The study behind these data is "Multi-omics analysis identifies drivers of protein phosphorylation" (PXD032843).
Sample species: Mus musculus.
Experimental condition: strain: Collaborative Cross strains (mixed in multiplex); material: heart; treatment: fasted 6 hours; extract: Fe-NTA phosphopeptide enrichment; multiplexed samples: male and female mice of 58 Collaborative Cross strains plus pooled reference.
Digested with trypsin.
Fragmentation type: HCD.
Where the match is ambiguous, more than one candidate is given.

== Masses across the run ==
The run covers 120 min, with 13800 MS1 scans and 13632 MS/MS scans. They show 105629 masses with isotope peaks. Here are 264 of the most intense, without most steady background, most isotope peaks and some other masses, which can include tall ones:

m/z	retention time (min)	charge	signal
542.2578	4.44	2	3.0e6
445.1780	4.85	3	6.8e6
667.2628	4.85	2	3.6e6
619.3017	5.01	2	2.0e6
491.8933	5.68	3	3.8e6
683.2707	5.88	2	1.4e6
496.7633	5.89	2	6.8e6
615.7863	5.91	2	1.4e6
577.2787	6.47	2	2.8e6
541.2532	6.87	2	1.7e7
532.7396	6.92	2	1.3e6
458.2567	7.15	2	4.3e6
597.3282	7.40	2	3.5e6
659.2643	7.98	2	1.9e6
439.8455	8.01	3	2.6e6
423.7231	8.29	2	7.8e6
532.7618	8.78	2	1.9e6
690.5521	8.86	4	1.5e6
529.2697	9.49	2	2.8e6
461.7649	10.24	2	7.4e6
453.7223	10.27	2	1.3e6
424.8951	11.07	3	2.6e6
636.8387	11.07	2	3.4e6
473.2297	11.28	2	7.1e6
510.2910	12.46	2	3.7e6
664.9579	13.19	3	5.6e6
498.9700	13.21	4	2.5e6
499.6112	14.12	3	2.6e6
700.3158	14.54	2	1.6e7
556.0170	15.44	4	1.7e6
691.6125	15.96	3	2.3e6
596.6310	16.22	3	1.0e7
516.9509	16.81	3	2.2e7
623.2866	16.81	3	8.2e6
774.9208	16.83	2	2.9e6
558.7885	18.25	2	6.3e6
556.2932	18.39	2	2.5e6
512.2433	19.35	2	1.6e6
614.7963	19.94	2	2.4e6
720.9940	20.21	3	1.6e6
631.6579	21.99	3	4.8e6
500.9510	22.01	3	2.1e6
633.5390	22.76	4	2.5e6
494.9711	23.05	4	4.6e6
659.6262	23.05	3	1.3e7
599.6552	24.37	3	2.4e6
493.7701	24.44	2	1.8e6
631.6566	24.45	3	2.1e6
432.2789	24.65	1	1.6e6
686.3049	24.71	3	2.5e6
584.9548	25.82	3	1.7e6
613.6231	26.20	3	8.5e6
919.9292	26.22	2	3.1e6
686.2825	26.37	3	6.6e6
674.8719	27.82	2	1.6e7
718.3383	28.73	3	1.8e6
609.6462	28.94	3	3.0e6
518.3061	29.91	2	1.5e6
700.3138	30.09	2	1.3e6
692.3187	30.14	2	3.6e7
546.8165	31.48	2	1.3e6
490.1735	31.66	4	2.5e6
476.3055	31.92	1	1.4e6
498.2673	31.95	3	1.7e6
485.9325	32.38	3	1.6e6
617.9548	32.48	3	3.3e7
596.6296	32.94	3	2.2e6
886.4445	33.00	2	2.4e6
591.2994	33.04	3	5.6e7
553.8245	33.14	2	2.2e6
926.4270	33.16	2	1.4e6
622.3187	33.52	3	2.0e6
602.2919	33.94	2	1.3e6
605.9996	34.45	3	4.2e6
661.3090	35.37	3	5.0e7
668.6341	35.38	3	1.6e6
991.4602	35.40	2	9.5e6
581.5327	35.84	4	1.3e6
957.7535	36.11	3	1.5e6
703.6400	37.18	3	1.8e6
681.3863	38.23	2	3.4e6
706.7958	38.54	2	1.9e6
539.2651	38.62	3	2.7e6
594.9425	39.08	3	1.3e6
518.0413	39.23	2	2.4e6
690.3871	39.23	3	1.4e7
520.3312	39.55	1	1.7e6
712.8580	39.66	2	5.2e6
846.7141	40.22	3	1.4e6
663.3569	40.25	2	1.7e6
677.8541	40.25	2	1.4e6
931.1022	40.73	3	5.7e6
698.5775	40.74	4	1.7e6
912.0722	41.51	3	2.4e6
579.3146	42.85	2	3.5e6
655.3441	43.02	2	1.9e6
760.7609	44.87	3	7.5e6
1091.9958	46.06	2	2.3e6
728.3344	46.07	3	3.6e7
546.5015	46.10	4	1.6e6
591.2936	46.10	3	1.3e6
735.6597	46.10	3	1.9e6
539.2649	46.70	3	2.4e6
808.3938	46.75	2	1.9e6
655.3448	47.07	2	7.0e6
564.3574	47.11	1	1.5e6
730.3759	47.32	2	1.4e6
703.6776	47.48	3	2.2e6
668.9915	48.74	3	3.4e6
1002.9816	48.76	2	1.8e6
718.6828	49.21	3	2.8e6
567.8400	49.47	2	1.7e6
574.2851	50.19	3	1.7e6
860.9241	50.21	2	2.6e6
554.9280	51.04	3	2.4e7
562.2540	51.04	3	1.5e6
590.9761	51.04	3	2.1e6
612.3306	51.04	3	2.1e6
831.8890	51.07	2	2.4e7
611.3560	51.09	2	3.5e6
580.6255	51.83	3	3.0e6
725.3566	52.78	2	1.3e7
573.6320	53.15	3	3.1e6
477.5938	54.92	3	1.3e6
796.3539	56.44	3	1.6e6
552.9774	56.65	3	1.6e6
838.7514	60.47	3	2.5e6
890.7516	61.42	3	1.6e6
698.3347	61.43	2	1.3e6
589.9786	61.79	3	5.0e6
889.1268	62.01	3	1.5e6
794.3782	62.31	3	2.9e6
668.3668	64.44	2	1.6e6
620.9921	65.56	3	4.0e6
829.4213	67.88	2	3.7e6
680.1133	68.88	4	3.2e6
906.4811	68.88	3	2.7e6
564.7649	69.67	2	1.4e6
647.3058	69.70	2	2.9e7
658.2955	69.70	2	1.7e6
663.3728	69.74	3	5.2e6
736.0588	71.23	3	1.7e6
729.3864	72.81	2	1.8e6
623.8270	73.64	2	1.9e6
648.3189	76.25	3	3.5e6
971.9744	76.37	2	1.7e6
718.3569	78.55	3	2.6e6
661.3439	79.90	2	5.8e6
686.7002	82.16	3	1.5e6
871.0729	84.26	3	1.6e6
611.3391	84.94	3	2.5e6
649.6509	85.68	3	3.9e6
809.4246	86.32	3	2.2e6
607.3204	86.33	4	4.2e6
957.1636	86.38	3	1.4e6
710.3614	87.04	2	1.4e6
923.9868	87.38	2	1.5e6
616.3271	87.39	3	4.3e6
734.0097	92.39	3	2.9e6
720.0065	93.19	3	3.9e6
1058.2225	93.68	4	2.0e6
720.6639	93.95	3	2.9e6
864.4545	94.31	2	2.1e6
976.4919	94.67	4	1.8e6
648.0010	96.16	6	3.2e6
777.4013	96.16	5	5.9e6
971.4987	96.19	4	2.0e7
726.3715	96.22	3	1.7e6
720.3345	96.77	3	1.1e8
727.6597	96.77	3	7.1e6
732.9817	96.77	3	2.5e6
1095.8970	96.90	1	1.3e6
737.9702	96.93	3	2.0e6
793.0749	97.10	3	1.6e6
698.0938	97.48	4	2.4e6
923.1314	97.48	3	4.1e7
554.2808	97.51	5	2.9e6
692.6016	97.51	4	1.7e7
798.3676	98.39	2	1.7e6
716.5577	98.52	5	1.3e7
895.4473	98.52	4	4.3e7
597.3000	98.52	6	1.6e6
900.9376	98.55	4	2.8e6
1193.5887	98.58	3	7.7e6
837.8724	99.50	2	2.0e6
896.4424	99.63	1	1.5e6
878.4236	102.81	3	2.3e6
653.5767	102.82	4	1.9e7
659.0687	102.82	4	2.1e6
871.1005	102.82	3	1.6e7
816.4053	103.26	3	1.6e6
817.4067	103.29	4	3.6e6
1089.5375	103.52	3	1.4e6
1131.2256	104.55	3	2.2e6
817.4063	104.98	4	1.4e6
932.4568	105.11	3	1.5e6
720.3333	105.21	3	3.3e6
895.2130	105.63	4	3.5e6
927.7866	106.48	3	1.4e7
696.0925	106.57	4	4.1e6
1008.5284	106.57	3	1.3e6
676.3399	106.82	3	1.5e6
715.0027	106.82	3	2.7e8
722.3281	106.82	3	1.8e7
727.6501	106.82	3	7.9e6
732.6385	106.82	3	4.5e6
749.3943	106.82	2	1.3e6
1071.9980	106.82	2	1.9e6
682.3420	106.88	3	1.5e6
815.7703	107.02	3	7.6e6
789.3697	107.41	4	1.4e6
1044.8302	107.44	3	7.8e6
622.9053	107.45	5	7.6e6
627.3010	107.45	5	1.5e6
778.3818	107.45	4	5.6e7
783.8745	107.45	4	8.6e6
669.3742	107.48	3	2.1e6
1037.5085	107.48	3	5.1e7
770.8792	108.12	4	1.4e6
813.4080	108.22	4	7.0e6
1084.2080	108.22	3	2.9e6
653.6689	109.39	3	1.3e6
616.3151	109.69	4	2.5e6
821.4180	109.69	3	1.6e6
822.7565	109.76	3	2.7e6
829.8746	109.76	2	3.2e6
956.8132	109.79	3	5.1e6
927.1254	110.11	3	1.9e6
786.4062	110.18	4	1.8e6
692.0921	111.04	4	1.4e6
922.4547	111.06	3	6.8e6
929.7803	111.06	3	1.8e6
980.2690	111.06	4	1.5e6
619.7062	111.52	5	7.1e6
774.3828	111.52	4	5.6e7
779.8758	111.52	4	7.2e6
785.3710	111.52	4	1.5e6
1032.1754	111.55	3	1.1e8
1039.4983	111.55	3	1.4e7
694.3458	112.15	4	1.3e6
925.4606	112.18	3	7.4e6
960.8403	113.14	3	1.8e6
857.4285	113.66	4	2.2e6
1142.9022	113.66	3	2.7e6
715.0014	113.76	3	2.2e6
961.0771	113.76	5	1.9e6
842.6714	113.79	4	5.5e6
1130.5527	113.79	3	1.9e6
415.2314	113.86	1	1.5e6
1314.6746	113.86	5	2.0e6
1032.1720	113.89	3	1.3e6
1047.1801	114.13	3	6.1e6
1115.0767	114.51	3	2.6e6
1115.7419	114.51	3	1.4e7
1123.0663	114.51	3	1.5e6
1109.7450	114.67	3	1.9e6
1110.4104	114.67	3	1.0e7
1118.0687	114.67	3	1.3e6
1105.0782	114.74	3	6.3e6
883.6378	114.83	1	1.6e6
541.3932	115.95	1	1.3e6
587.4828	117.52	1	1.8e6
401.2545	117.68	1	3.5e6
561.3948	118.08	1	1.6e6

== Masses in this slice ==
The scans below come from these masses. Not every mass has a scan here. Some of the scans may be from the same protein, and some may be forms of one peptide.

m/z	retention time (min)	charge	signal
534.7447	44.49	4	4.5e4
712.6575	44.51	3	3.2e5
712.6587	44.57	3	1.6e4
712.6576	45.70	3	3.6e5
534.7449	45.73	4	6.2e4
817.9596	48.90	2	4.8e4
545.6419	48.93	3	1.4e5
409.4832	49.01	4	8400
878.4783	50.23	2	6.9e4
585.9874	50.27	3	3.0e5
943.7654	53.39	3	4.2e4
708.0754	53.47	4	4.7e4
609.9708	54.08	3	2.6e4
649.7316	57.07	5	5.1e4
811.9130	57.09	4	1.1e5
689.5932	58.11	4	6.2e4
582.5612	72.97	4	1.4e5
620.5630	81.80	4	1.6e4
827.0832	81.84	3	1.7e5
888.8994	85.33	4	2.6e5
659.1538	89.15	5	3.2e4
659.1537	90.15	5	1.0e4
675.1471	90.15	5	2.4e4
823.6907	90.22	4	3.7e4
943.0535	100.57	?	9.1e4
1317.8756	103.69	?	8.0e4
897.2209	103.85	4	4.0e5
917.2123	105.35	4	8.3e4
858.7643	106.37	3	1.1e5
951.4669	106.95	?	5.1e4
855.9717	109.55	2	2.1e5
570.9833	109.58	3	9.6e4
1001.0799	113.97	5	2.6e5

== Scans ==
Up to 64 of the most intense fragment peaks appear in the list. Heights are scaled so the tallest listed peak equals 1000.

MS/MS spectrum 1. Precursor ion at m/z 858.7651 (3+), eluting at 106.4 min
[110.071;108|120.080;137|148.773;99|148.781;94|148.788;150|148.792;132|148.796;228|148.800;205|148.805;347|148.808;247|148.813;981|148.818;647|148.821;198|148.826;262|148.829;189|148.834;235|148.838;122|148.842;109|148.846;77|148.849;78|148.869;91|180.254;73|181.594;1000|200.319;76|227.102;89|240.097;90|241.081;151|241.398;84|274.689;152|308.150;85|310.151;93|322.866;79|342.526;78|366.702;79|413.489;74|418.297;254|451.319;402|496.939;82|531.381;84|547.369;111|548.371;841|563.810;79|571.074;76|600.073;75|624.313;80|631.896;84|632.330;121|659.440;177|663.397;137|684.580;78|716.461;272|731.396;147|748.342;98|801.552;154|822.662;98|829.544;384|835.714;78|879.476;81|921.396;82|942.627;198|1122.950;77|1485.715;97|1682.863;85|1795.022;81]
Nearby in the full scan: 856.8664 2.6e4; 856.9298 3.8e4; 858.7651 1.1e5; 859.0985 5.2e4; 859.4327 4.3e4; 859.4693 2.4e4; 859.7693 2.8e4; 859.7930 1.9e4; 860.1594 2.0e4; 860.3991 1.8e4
Suggested sequence: (+304.21)-LLQGLLGS(+79.97)DDEEQEDPK(+304.21)
Posterior probability: 0.99
Peak assignments:
451.319 → y1
548.371 → y2
274.689 → y2^2+
663.397 → y3
418.297 → b1
531.381 → b2
659.440 → b3
716.461 → b4
829.544 → b5
942.627 → b6
921.396 → y13-NH3^2+
801.552 → a5

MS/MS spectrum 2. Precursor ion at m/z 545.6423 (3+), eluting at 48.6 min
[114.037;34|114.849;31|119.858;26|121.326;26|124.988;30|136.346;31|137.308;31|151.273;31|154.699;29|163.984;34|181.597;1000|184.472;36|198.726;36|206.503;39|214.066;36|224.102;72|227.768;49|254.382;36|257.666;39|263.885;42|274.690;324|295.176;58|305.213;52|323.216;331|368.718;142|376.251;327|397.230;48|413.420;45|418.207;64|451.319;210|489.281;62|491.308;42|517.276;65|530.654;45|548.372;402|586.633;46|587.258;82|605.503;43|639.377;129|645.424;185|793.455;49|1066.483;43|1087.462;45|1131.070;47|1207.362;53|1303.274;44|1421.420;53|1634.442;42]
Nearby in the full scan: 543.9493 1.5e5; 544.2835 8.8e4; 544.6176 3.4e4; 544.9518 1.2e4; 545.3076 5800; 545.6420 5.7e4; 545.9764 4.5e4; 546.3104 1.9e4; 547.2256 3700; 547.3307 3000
Suggested sequence: (+304.21)-APPS(+79.97)PGVPPK(+304.21)
Posterior probability: 0.99
Peak assignments:
451.319 → y1
548.372 → y2
274.690 → y2^2+
645.424 → y3
323.216 → y3^2+
376.251 → b1
639.377 → b4-H3PO4
793.455 → b6-H3PO4
305.213 → tag ion

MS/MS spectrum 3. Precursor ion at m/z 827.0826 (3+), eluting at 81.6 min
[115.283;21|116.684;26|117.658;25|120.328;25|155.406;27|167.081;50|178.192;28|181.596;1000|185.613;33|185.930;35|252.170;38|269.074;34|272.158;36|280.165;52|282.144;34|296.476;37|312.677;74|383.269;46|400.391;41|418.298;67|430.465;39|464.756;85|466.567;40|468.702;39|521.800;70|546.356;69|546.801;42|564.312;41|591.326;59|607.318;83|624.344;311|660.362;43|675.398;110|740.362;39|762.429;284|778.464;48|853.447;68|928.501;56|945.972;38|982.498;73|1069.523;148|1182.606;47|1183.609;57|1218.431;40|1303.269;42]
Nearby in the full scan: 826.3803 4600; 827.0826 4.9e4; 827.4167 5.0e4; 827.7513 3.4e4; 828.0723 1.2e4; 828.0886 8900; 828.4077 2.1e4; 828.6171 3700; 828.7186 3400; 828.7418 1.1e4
Suggested sequence: (+304.21)-LQESPS(+79.97)LSALSETQPPSPAR
Posterior probability: 0.90
Runners-up: (+304.21)-LQESPSLS(+79.97)ALSETQPPSPAR, 0.05
The doubt is over which residue is modified.
Peak assignments (best match):
624.344 → y6
312.677 → y6^2+
853.447 → y8
982.498 → y9
1069.523 → y10
1182.606 → y11
418.298 → b1
546.356 → b2
675.398 → b3
762.429 → b4
607.318 → y6-NH3
928.501 → b6-H3PO4
272.158 → int LSA
282.144 → int PPS
1183.609 → y11 M+1

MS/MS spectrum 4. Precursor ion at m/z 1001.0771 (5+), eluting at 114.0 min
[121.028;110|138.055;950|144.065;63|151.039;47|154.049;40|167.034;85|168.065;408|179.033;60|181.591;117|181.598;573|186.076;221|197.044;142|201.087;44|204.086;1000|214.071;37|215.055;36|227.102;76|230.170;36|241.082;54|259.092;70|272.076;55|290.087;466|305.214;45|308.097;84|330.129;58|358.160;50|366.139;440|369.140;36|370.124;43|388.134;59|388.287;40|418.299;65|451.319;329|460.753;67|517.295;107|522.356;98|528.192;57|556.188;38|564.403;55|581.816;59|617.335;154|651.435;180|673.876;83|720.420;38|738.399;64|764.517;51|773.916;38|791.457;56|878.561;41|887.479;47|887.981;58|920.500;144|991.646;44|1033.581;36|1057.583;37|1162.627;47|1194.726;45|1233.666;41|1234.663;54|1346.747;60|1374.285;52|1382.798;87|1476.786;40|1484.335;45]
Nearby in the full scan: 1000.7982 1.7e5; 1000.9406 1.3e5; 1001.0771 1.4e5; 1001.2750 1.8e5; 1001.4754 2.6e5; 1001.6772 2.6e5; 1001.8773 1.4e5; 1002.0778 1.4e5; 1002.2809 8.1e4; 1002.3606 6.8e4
Suggested sequence: (+304.21)-ISASGAELEALEAQVLN(+2236.76)LSLK(+304.21)
Posterior probability: 0.90
Peak assignments:
451.319 → y1
564.403 → y2
651.435 → y3
764.517 → y4
878.561 → y5
991.646 → y6
418.299 → b1
720.420 → b5
791.457 → b6
920.500 → b7
1033.581 → b8
1162.627 → b9
1233.666 → b10
1346.747 → b11
138.055 → oxonium HexNAc fragment
144.065 → oxonium HexNAc fragment
168.065 → oxonium HexNAc-2H2O
186.076 → oxonium HexNAc-H2O
204.086 → oxonium HexNAc
290.087 → oxonium NeuGc-H2O
308.097 → oxonium NeuGc
366.139 → oxonium HexHexNAc
528.192 → oxonium Hex2HexNAc
1057.583 → Y2^3+
1382.798 → Y0^2+
1484.335 → Y1^2+
201.087 → int AE
305.214 → tag ion
1234.663 → b10 M+1

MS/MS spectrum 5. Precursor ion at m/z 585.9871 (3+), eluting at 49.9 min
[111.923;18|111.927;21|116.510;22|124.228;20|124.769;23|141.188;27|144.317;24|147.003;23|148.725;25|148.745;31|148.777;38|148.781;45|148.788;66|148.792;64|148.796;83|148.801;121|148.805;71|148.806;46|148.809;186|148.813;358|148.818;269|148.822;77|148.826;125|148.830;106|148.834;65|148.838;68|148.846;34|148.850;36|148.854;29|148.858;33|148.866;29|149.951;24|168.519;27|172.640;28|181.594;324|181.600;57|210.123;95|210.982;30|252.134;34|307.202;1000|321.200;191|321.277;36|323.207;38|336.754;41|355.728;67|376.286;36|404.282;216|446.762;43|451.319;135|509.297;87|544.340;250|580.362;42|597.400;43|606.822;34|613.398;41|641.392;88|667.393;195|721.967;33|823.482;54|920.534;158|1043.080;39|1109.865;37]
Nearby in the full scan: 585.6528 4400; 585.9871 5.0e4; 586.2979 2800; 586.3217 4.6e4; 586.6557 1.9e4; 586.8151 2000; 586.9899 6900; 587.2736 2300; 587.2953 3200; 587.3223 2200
Suggested sequence: (+304.21)-VAS(+79.97)PPPGVSEK(+304.21)
Posterior probability: 0.99
Peak assignments:
451.319 → y1
580.362 → y2
667.393 → y3
823.482 → y5
920.534 → y6
509.297 → y7^2+
404.282 → b1
544.340 → b3-H3PO4
641.392 → b4-H3PO4
376.286 → a1
252.134 → int PPG

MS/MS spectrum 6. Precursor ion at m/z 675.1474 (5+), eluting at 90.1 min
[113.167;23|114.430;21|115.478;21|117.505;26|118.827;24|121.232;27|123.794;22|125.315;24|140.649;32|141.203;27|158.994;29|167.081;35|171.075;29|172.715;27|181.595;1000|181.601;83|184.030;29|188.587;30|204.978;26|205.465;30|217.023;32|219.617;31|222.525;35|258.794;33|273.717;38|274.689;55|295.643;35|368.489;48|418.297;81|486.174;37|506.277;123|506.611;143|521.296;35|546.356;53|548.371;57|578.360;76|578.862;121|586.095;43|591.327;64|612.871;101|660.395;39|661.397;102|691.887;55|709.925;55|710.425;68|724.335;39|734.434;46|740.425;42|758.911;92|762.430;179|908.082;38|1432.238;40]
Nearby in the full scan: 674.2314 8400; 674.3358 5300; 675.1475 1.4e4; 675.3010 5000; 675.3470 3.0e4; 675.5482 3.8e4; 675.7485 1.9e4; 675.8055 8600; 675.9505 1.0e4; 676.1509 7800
Against scan 3, the neutral mass is about 892.47 Da heavier. The peaks in common include scan 3's b1, b2 and b4. Moved by the same mass, divided by the ion's charge: scan 3's y6^2+ to 758.911 (y11^2+ here).
Suggested sequence: (+304.21)-LQESPS(+79.97)LSALSETQPPS(+79.97)PARPSVPK(+304.21)
Posterior probability: 0.60
Runners-up: (+304.21)-LQESPSLS(+79.97)ALSETQPPS(+79.97)PARPSVPK(+304.21), 0.10; (+304.21)-LQESPSLSALS(+79.97)ETQPPS(+79.97)PARPSVPK(+304.21), 0.10
The doubt is over which residue is modified.
Peak assignments (best match):
548.371 → y2
274.689 → y2^2+
578.360 → y8^2+
758.911 → y11^2+
506.277 → y11^3+
418.297 → b1
546.356 → b2
762.430 → b4
612.871 → y9-H3PO4^2+
661.397 → y10-H3PO4^2+
709.925 → y11-H3PO4^2+
734.434 → a4
506.611 → y11^3+ M+1
710.425 → y11-H3PO4^2+ M+1

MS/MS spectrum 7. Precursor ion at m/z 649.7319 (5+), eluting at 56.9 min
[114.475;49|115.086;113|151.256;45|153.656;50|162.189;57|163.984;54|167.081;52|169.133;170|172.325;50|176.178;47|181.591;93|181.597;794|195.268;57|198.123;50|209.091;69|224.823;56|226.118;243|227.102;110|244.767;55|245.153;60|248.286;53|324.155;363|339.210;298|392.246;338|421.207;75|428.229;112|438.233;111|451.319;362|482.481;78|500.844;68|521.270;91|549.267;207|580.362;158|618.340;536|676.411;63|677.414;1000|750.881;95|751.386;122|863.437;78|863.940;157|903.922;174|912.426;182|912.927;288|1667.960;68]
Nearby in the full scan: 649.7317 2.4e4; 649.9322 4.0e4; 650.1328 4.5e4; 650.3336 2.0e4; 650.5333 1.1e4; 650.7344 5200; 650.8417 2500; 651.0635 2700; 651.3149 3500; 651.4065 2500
Suggested sequence: (+304.21)-SPEPS(+79.97)AVTSRDSPQPPEPQPVPEK(+304.21)
Posterior probability: 0.80
Runners-up: (+304.21)-SPEPSAVTSRDS(+79.97)PQPPEPQPVPEK(+304.21), 0.05
The doubt is over which residue is modified.
Peak assignments (best match):
451.319 → y1
580.362 → y2
677.414 → y3
339.210 → y3^2+
392.246 → b1
618.340 → b3
912.426 → b14^2+
750.881 → b12-H3PO4^2+
863.437 → b14-H3PO4^2+
903.922 → b14-NH3^2+
198.123 → int PQ-CO
209.091 → int PE-H2O
226.118 → int PQ
227.102 → int PE
324.155 → int PEP
421.207 → int PPEP
549.267 → int PQPPE
751.386 → b12-H3PO4^2+ M+1
863.940 → b14-H3PO4^2+ M+1
912.927 → b14^2+ M+1

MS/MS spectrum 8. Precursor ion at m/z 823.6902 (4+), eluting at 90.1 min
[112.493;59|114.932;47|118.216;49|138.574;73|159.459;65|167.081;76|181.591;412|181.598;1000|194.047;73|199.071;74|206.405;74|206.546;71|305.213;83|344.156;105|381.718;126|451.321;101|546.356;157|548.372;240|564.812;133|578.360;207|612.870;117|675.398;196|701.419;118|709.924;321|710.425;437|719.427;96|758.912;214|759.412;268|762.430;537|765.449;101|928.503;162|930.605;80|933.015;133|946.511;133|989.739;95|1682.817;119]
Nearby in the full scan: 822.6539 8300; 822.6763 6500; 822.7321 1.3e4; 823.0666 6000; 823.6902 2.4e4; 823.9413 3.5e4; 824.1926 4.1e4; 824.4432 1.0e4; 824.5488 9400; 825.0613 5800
Compared with scan 3, this peptide measures about 812.51 Da heavier. Recurring here: scan 3's b2, b3 and b4.
Suggested sequence: (+304.21)-LQESPSLSALSETQPPS(+79.97)PARPSVPK(+304.21)
Posterior probability: 0.90
Peak assignments:
451.321 → y1
548.372 → y2
578.360 → y8^2+
758.912 → y11^2+
546.356 → b2
675.398 → b3
762.430 → b4
946.511 → b6
612.870 → y9-H3PO4^2+
709.924 → y11-H3PO4^2+
928.503 → b6-H2O
305.213 → tag ion
710.425 → y11-H3PO4^2+ M+1
759.412 → y11^2+ M+1

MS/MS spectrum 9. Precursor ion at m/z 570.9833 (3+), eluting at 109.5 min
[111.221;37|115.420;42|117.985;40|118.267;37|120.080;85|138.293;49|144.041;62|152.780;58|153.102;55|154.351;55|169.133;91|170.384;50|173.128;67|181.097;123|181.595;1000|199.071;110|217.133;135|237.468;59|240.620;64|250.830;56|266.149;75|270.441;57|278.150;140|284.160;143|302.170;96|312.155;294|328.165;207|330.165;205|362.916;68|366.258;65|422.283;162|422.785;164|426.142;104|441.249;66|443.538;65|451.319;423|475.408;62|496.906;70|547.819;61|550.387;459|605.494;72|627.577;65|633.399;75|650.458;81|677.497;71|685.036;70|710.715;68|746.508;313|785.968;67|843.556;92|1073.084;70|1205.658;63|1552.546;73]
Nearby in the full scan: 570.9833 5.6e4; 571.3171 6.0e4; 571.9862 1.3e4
Suggested sequence: (+42.01)-SSILPFT(+79.97)PPVVK(+304.21)
Posterior probability: 0.85
Peak assignments:
451.319 → y1
550.387 → y2
746.508 → y4
843.556 → y5
422.283 → y5^2+
330.165 → b3
199.071 → b2-H2O
312.155 → b3-H2O
302.170 → a3
426.142 → int PFT(+79.97)
120.080 → imm(F)
422.785 → y5^2+ M+1

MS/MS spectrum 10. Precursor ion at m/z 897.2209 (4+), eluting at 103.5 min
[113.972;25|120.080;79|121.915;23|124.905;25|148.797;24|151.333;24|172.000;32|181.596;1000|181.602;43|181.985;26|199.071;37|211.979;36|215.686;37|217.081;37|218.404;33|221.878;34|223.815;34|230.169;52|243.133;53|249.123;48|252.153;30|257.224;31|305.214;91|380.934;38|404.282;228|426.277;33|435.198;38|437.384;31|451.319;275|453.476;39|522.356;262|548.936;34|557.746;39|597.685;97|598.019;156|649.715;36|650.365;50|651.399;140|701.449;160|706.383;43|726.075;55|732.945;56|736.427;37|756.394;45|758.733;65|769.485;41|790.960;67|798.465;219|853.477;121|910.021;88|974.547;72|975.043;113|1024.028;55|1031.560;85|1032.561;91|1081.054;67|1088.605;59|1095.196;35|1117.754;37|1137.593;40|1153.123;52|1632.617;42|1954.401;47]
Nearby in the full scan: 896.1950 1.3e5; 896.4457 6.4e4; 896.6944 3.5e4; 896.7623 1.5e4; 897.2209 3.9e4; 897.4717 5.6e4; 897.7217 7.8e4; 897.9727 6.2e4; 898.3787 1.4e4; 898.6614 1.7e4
Suggested sequence: (+304.21)-VPTVPPRPGSSLSGS(+79.97)IENLESEAVFEAK(+304.21)
Posterior probability: 0.30
Runners-up: (+304.21)-VPTVPPRPGSSLS(+79.97)GSIENLESEAVFEAK(+304.21), 0.20; (+304.21)-VPTVPPRPGSS(+79.97)LSGSIENLESEAVFEAK(+304.21), 0.20; (+304.21)-VPTVPPRPGS(+79.97)SLSGSIENLESEAVFEAK(+304.21), 0.15
The doubt is over which residue is modified.
Peak assignments (best match):
451.319 → y1
522.356 → y2
651.399 → y3
798.465 → y4
404.282 → b1
701.449 → b4
853.477 → b15-H3PO4^2+
910.021 → b16-H3PO4^2+
974.547 → b17-H3PO4^2+
1031.560 → b18-H3PO4^2+
120.080 → imm(F)
305.214 → tag ion
975.043 → b17-H3PO4^2+ M+1

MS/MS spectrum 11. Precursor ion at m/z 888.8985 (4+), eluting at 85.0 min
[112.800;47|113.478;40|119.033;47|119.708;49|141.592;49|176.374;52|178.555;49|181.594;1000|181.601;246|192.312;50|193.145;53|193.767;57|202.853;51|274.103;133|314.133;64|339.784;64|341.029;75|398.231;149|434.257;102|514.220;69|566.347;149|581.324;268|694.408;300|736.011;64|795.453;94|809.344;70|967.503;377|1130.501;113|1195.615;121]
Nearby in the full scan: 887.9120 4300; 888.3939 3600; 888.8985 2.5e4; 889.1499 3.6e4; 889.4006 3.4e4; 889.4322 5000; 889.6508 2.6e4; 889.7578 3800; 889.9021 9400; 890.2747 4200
Suggested sequence: (+304.21)-EFITGDVEPTDAES(+79.97)AWHSENEEEDK(+304.21)
Posterior probability: 0.40
Runners-up: (+304.21)-EFITGDVEPTDAESAWHS(+79.97)ENEEEDK(+304.21), 0.30; (+304.21)-EFITGDVEPT(+79.97)DAESAWHSENEEEDK(+304.21), 0.15
The doubt is over which residue is modified.
Peak assignments (best match):
566.347 → y2
434.257 → b1
581.324 → b2
694.408 → b3
795.453 → b4
967.503 → b6
1195.615 → b8
1130.501 → y17-H3PO4^2+
274.103 → int TGD
314.133 → int PTD

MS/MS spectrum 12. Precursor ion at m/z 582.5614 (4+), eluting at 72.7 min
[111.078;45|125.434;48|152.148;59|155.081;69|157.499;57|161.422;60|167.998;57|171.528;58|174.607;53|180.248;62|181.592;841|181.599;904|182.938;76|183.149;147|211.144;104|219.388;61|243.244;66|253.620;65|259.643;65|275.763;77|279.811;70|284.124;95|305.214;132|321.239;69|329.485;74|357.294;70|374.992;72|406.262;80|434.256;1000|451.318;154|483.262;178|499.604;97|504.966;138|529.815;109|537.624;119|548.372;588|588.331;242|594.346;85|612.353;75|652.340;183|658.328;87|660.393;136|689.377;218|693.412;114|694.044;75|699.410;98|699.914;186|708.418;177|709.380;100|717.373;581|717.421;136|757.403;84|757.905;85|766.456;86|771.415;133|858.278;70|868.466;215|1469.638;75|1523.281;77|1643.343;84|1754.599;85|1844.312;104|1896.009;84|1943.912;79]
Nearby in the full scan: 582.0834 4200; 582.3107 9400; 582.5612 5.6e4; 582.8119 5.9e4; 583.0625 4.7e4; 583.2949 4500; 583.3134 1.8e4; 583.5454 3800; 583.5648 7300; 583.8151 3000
Suggested sequence: (+304.21)-EPGEPPLFSRPST(+79.97)PK(+304.21)
Posterior probability: 0.60
Runners-up: (+304.21)-EPGEPPLFSRPS(+79.97)TPK(+304.21), 0.20; (+304.21)-EPGEPPLFS(+79.97)RPSTPK(+304.21), 0.15
The doubt is over which residue is modified.
Peak assignments (best match):
451.318 → y1
548.372 → y2
652.340 → y8^2+
757.403 → y10^2+
537.624 → y11^3+
434.256 → b1
588.331 → b3
717.373 → b4
529.815 → y7-H3PO4^2+
708.418 → y10-H3PO4^2+
406.262 → a1
689.377 → a4
284.124 → int PGE
305.214 → tag ion
757.905 → y10^2+ M+1

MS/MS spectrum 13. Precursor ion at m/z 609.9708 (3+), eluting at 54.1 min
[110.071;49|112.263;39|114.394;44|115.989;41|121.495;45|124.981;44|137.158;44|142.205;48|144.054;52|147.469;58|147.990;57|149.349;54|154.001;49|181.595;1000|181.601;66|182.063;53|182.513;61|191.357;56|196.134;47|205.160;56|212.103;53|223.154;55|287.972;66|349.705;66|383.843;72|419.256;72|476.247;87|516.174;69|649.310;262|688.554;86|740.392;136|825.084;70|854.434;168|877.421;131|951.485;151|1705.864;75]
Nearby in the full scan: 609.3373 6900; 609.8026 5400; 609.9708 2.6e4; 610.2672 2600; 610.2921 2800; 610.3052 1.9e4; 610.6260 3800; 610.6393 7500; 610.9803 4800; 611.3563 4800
Suggested sequence: (+304.21)-GSEELMC(+57.02)LSGERR
Posterior probability: 0.45
Peak assignments:
877.421 → y7
951.485 → b6

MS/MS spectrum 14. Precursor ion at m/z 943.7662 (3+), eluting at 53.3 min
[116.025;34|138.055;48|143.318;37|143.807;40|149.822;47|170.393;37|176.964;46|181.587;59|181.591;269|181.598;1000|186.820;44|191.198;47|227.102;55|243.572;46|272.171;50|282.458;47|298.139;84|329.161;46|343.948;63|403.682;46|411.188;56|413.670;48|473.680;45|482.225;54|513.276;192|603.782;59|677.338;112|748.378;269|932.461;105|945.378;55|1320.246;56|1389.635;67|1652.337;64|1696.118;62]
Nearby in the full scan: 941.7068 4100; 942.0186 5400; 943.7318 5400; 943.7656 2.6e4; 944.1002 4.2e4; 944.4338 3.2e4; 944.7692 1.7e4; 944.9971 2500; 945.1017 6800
Suggested sequence: (+304.21)-DQEAPSPEALPSPGQES(+79.97)PDGPSPR
Posterior probability: 0.65
Runners-up: (+304.21)-DQEAPSPEALPS(+79.97)PGQESPDGPSPR, 0.25
The doubt is over which residue is modified.
Peak assignments (best match):
272.171 → y2
513.276 → y5
677.338 → b3
748.378 → b4
932.461 → b6
1389.635 → y14-H3PO4
298.139 → int EAP
411.188 → int PSPE
482.225 → int PSPEA

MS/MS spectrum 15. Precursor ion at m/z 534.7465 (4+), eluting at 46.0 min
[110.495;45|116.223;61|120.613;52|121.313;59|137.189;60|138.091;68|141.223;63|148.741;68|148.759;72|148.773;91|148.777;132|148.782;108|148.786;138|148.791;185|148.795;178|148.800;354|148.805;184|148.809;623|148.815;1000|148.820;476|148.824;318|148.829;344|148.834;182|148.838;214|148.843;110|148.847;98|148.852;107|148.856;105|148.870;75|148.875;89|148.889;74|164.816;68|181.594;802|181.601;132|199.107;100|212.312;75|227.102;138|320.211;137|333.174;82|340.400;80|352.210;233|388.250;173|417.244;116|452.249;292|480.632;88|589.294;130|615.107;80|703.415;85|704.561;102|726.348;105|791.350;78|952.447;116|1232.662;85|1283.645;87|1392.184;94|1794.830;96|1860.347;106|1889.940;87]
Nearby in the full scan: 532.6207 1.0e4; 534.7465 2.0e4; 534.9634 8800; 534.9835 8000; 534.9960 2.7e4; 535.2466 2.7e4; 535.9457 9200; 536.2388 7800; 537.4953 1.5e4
Suggested sequence: (+304.21)-M(+15.99)PS(+79.97)IPEEPEHGDLER
Posterior probability: 0.90
Peak assignments:
417.244 → y3
589.294 → y5
726.348 → y6
952.447 → y8
452.249 → b1

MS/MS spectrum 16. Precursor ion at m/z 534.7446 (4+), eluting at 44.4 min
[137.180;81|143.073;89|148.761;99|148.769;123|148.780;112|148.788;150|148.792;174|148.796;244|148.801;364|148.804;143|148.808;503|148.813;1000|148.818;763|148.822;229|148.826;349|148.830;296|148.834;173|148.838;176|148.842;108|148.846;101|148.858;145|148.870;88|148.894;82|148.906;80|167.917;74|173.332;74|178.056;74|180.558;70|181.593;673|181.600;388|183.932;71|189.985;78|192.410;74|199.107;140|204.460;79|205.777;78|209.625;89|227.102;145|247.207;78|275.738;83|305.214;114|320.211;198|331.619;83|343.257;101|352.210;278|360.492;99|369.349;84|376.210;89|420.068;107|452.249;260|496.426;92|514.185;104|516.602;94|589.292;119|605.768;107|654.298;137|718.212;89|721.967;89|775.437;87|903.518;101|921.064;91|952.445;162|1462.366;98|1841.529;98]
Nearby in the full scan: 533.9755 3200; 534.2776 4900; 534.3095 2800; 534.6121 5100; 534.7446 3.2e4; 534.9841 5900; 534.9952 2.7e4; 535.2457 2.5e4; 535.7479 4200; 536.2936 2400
The same precursor as scan 15, but 2 min earlier. The peaks in common include that scan's b1, y5 and y8.
Suggested sequence: (+304.21)-M(+15.99)PS(+79.97)IPEEPEHGDLER
Posterior probability: 0.90
Peak assignments:
589.292 → y5
952.445 → y8
605.768 → y10^2+
654.298 → y11^2+
452.249 → b1
305.214 → tag ion

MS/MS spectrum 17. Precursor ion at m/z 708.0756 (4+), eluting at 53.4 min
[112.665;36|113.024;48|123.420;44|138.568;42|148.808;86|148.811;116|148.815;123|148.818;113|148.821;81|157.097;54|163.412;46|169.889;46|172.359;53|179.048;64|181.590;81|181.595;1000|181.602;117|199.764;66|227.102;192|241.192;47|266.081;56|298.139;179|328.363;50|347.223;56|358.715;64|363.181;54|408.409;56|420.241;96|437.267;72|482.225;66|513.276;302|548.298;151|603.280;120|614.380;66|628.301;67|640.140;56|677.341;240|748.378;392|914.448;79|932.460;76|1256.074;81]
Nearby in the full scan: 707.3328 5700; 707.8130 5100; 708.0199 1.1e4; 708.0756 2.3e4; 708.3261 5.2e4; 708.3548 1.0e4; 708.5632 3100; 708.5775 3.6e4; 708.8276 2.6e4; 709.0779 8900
Suggested sequence: (+304.21)-DQEAPSPEALPSPGQES(+79.97)PDGPSPR
Posterior probability: 0.80
Runners-up: (+304.21)-DQEAPSPEALPS(+79.97)PGQESPDGPSPR, 0.10
The doubt is over which residue is modified.
Peak assignments (best match):
513.276 → y5
628.301 → y6
363.181 → y7^2+
420.241 → b1
548.298 → b2
677.341 → b3
748.378 → b4
932.460 → b6
603.280 → y12-H3PO4^2+
914.448 → b6-H2O
298.139 → int EAP
482.225 → int PSPEA

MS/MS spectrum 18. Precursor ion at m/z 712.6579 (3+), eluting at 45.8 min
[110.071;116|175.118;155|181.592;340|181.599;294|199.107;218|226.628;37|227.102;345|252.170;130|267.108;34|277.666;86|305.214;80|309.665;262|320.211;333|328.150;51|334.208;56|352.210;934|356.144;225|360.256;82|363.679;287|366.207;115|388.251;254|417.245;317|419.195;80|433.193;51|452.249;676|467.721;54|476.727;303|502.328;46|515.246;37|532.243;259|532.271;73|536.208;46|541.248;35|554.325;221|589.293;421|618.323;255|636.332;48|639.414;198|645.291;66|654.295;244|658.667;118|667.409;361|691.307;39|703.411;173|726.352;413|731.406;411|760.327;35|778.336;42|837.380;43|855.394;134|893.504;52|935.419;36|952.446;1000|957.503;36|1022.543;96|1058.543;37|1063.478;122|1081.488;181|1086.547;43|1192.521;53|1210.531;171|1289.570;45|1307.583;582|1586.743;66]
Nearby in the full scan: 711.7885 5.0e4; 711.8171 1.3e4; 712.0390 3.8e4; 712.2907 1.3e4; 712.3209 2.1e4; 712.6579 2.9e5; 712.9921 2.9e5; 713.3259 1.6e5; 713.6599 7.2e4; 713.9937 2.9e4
The same neutral mass as scan 16, at another charge. The peaks in common include that scan's b1, y5, y8 and y11^2+.
Suggested sequence: (+304.21)-M(+15.99)PS(+79.97)IPEEPEHGDLER
Posterior probability: 0.99
Peak assignments:
175.118 → y1
417.245 → y3
532.271 → y4
589.293 → y5
726.352 → y6
363.679 → y6^2+
855.394 → y7
952.446 → y8
476.727 → y8^2+
1081.488 → y9
541.248 → y9^2+
1210.531 → y10
1307.583 → y11
654.295 → y11^2+
452.249 → b1
515.246 → y4-NH3
837.380 → y7-H2O
419.195 → y7-H2O^2+
935.419 → y8-NH3
467.721 → y8-H2O^2+
1063.478 → y9-H2O
532.243 → y9-H2O^2+
1192.521 → y10-H2O
1289.570 → y11-H2O
645.291 → y11-H2O^2+
1586.743 → y14-H3PO4
618.323 → b3-H3PO4
731.406 → b4-H3PO4
957.503 → b6-H3PO4
1086.547 → b7-H3PO4
199.107 → int PE-CO
227.102 → int PE
267.108 → int EH
356.144 → int PEE
536.208 → int PEHGD
110.071 → imm(H)
305.214 → tag ion

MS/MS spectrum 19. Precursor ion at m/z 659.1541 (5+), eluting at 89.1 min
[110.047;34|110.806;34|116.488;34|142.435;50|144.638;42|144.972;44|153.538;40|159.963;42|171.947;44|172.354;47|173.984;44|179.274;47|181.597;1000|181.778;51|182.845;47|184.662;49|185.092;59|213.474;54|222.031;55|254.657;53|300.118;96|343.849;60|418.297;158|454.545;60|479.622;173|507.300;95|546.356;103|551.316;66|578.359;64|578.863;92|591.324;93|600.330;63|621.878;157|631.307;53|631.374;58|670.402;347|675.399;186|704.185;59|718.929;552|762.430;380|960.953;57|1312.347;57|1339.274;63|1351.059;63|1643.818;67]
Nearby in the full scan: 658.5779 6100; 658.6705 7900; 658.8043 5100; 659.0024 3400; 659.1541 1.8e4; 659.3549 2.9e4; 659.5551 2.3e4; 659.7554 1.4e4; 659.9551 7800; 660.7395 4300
Suggested sequence: (+304.21)-LQESPS(+79.97)LSALSETQPPSPARPSVPK(+304.21)
Posterior probability: 0.45
Runners-up: (+304.21)-LQESPSLS(+79.97)ALSETQPPSPARPSVPK(+304.21), 0.35; (+304.21)-LQESPSLSALS(+79.97)ETQPPSPARPSVPK(+304.21), 0.05
The doubt is over which residue is modified.
Peak assignments (best match):
578.359 → y8^2+
621.878 → y9^2+
670.402 → y10^2+
718.929 → y11^2+
479.622 → y11^3+
418.297 → b1
546.356 → b2
675.399 → b3
762.430 → b4
185.092 → int SP

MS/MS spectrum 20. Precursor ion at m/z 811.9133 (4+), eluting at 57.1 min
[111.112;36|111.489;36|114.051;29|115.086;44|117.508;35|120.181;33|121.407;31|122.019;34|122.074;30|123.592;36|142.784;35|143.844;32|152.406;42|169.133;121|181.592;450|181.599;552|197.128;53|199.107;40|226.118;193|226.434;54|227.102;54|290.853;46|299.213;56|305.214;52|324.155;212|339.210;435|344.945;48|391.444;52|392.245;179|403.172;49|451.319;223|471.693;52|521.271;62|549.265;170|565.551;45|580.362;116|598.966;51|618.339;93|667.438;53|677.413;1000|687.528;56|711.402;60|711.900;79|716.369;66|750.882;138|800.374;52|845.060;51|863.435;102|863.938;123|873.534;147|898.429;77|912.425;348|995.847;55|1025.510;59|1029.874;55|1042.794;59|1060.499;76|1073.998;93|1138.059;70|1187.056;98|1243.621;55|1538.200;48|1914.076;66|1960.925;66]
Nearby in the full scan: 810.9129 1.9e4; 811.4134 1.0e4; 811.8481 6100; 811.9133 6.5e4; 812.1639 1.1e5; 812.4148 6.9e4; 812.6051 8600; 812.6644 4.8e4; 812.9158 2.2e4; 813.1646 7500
Suggested sequence: (+304.21)-SPEPSAVTSRDS(+79.97)PQPPEPQPVPEK(+304.21)
Posterior probability: 0.75
Runners-up: (+304.21)-SPEPS(+79.97)AVTSRDSPQPPEPQPVPEK(+304.21), 0.10
The doubt is over which residue is modified.
Peak assignments (best match):
451.319 → y1
580.362 → y2
677.413 → y3
339.210 → y3^2+
873.534 → y5
711.402 → y10^2+
392.245 → b1
618.339 → b3
716.369 → b11^2+
912.425 → b14^2+
1073.998 → b17^2+
750.882 → b12-H3PO4^2+
863.435 → b14-H3PO4^2+
169.133 → int PV-CO
197.128 → int PV
199.107 → int PE-CO
226.118 → int PQ
227.102 → int PE
324.155 → int PEP
549.265 → int PQPPE
305.214 → tag ion
711.900 → y10^2+ M+1
863.938 → b14-H3PO4^2+ M+1

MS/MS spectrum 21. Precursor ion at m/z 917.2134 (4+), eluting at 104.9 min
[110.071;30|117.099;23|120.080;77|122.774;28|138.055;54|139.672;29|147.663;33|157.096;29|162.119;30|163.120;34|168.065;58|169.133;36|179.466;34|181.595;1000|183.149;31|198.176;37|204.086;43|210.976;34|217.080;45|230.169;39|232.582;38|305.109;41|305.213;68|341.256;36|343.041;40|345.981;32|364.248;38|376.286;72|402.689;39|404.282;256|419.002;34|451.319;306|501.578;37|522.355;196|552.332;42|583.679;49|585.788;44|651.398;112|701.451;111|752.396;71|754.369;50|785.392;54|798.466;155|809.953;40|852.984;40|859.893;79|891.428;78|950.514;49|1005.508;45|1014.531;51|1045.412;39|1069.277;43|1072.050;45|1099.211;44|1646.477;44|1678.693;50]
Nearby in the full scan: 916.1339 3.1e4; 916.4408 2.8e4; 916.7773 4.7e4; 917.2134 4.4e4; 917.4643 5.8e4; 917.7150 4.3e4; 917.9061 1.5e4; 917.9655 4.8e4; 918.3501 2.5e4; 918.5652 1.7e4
Suggested sequence: (+304.21)-VPTVPPRPGSS(+79.97)LSGS(+79.97)IENLESEAVFEAK(+304.21)
Posterior probability: 0.20
Runners-up: (+304.21)-VPTVPPRPGSSLS(+79.97)GS(+79.97)IENLESEAVFEAK(+304.21), 0.20; (+304.21)-VPTVPPRPGS(+79.97)SLSGS(+79.97)IENLESEAVFEAK(+304.21), 0.15; (+304.21)-VPTVPPRPGSS(+79.97)LS(+79.97)GSIENLESEAVFEAK(+304.21), 0.05
The doubt is over which residue is modified.
Peak assignments (best match):
451.319 → y1
522.355 → y2
651.398 → y3
798.466 → y4
404.282 → b1
701.451 → b4
1014.531 → b17-H3PO4^2+
376.286 → a1
120.080 → imm(F)
305.213 → tag ion

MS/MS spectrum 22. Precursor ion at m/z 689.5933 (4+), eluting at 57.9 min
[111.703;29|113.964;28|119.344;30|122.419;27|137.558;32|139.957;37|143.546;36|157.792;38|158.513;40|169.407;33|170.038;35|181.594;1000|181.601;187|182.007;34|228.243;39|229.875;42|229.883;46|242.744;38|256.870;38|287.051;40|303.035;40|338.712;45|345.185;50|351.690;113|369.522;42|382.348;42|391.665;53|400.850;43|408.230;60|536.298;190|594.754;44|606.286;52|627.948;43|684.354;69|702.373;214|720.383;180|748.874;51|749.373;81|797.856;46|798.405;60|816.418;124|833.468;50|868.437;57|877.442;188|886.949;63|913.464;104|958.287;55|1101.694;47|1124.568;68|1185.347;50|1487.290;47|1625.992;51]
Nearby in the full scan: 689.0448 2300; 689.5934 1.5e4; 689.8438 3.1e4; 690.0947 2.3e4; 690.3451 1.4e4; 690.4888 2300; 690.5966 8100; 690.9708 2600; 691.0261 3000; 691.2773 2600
Suggested sequence: (+304.21)-SSGPSLAGTVESRPQT(+79.97)PLSEASGR
Posterior probability: 0.80
Runners-up: (+304.21)-SSGPSLAGTVES(+79.97)RPQTPLSEASGR, 0.05
The doubt is over which residue is modified.
Peak assignments (best match):
606.286 → y6
816.418 → y8
797.856 → y14^2+
536.298 → b3
720.383 → b5
833.468 → b6
798.405 → y8-H2O
1124.568 → y11-H3PO4
684.354 → y13-H3PO4^2+
748.874 → y14-H3PO4^2+
877.442 → y17-H3PO4^2+
702.373 → b5-H2O
749.373 → y14-H3PO4^2+ M+1

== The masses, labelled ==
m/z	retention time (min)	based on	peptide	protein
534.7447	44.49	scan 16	(+304.21)-M(+15.99)PS(+79.97)IPEEPEHGDLER	Speg
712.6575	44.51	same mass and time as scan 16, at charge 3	(+304.21)-M(+15.99)PS(+79.97)IPEEPEHGDLER	Speg
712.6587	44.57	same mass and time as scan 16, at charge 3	(+304.21)-M(+15.99)PS(+79.97)IPEEPEHGDLER	Speg
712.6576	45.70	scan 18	(+304.21)-M(+15.99)PS(+79.97)IPEEPEHGDLER	Speg
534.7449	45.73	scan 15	(+304.21)-M(+15.99)PS(+79.97)IPEEPEHGDLER	Speg
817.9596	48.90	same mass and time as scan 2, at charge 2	(+304.21)-APPS(+79.97)PGVPPK(+304.21)	Speg
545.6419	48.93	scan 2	(+304.21)-APPS(+79.97)PGVPPK(+304.21)	Speg
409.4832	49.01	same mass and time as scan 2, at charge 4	(+304.21)-APPS(+79.97)PGVPPK(+304.21)	Speg
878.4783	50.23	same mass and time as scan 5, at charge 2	(+304.21)-VAS(+79.97)PPPGVSEK(+304.21)	Speg
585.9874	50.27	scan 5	(+304.21)-VAS(+79.97)PPPGVSEK(+304.21)	Speg
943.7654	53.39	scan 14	(+304.21)-DQEAPSPEALPSPGQES(+79.97)PDGPSPR (site uncertain)	Speg
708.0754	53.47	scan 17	(+304.21)-DQEAPSPEALPSPGQES(+79.97)PDGPSPR (site uncertain)	Speg
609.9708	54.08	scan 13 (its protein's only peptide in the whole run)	(+304.21)-GSEELMC(+57.02)LSGERR (only a guess)	Csmd2, if the peptide is right (rests on one peptide)
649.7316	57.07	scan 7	(+304.21)-SPEPS(+79.97)AVTSRDSPQPPEPQPVPEK(+304.21) (site uncertain)	Speg
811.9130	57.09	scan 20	(+304.21)-SPEPSAVTSRDS(+79.97)PQPPEPQPVPEK(+304.21) (site uncertain)	Speg
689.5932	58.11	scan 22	(+304.21)-SSGPSLAGTVESRPQT(+79.97)PLSEASGR (site uncertain)	Speg
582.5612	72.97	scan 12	(+304.21)-EPGEPPLFSRPST(+79.97)PK(+304.21) (site uncertain)	Speg
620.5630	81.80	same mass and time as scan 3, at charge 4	(+304.21)-LQESPS(+79.97)LSALSETQPPSPAR (site uncertain)	Speg
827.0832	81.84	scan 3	(+304.21)-LQESPS(+79.97)LSALSETQPPSPAR (site uncertain)	Speg
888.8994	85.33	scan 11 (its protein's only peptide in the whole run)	(+304.21)-EFITGDVEPTDAES(+79.97)AWHSENEEEDK(+304.21) (site uncertain)	Nap1l4 (rests on one peptide)
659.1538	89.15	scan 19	(+304.21)-LQESPS(+79.97)LSALSETQPPSPARPSVPK(+304.21) (site uncertain)	Speg
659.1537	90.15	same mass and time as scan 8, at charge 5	(+304.21)-LQESPSLSALSETQPPS(+79.97)PARPSVPK(+304.21)	Speg
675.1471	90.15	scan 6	(+304.21)-LQESPS(+79.97)LSALSETQPPS(+79.97)PARPSVPK(+304.21) (uncertain)	Speg, if the peptide is right
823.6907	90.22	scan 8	(+304.21)-LQESPSLSALSETQPPS(+79.97)PARPSVPK(+304.21)	Speg
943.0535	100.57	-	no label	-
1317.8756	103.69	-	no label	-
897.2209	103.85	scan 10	(+304.21)-VPTVPPRPGSSLSGS(+79.97)IENLESEAVFEAK(+304.21) (site uncertain)	Speg
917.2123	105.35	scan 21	(+304.21)-VPTVPPRPGSS(+79.97)LSGS(+79.97)IENLESEAVFEAK(+304.21) (only a guess)	Speg, if the peptide is right
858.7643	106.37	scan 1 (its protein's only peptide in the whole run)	(+304.21)-LLQGLLGS(+79.97)DDEEQEDPK(+304.21)	Srpk3 (rests on one peptide)
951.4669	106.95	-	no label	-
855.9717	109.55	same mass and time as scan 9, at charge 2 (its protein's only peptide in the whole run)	(+42.01)-SSILPFT(+79.97)PPVVK(+304.21)	Smad2 (rests on one peptide)
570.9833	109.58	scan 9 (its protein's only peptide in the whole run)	(+42.01)-SSILPFT(+79.97)PPVVK(+304.21)	Smad2 (rests on one peptide)
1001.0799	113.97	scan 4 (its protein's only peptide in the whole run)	(+304.21)-ISASGAELEALEAQVLN(+2236.76)LSLK(+304.21)	Itih4 (rests on one peptide)

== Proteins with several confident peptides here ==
- Scans 2, 3, 5, 7, 8, 10, 12, 14, 15, 16, 17, 18, 19, 20 and 22: 10 peptides of Striated muscle-specific serine/threonine-protein kinase (Speg, Q62407). These scans cover residues 16-25, 364-387, 534-548, 1175-1189, 1988-2011, 2166-2190, 2196-2219, 2286-2296 and 2313-2340 of its 3262 residues. Scans 6 and 21 may belong here too.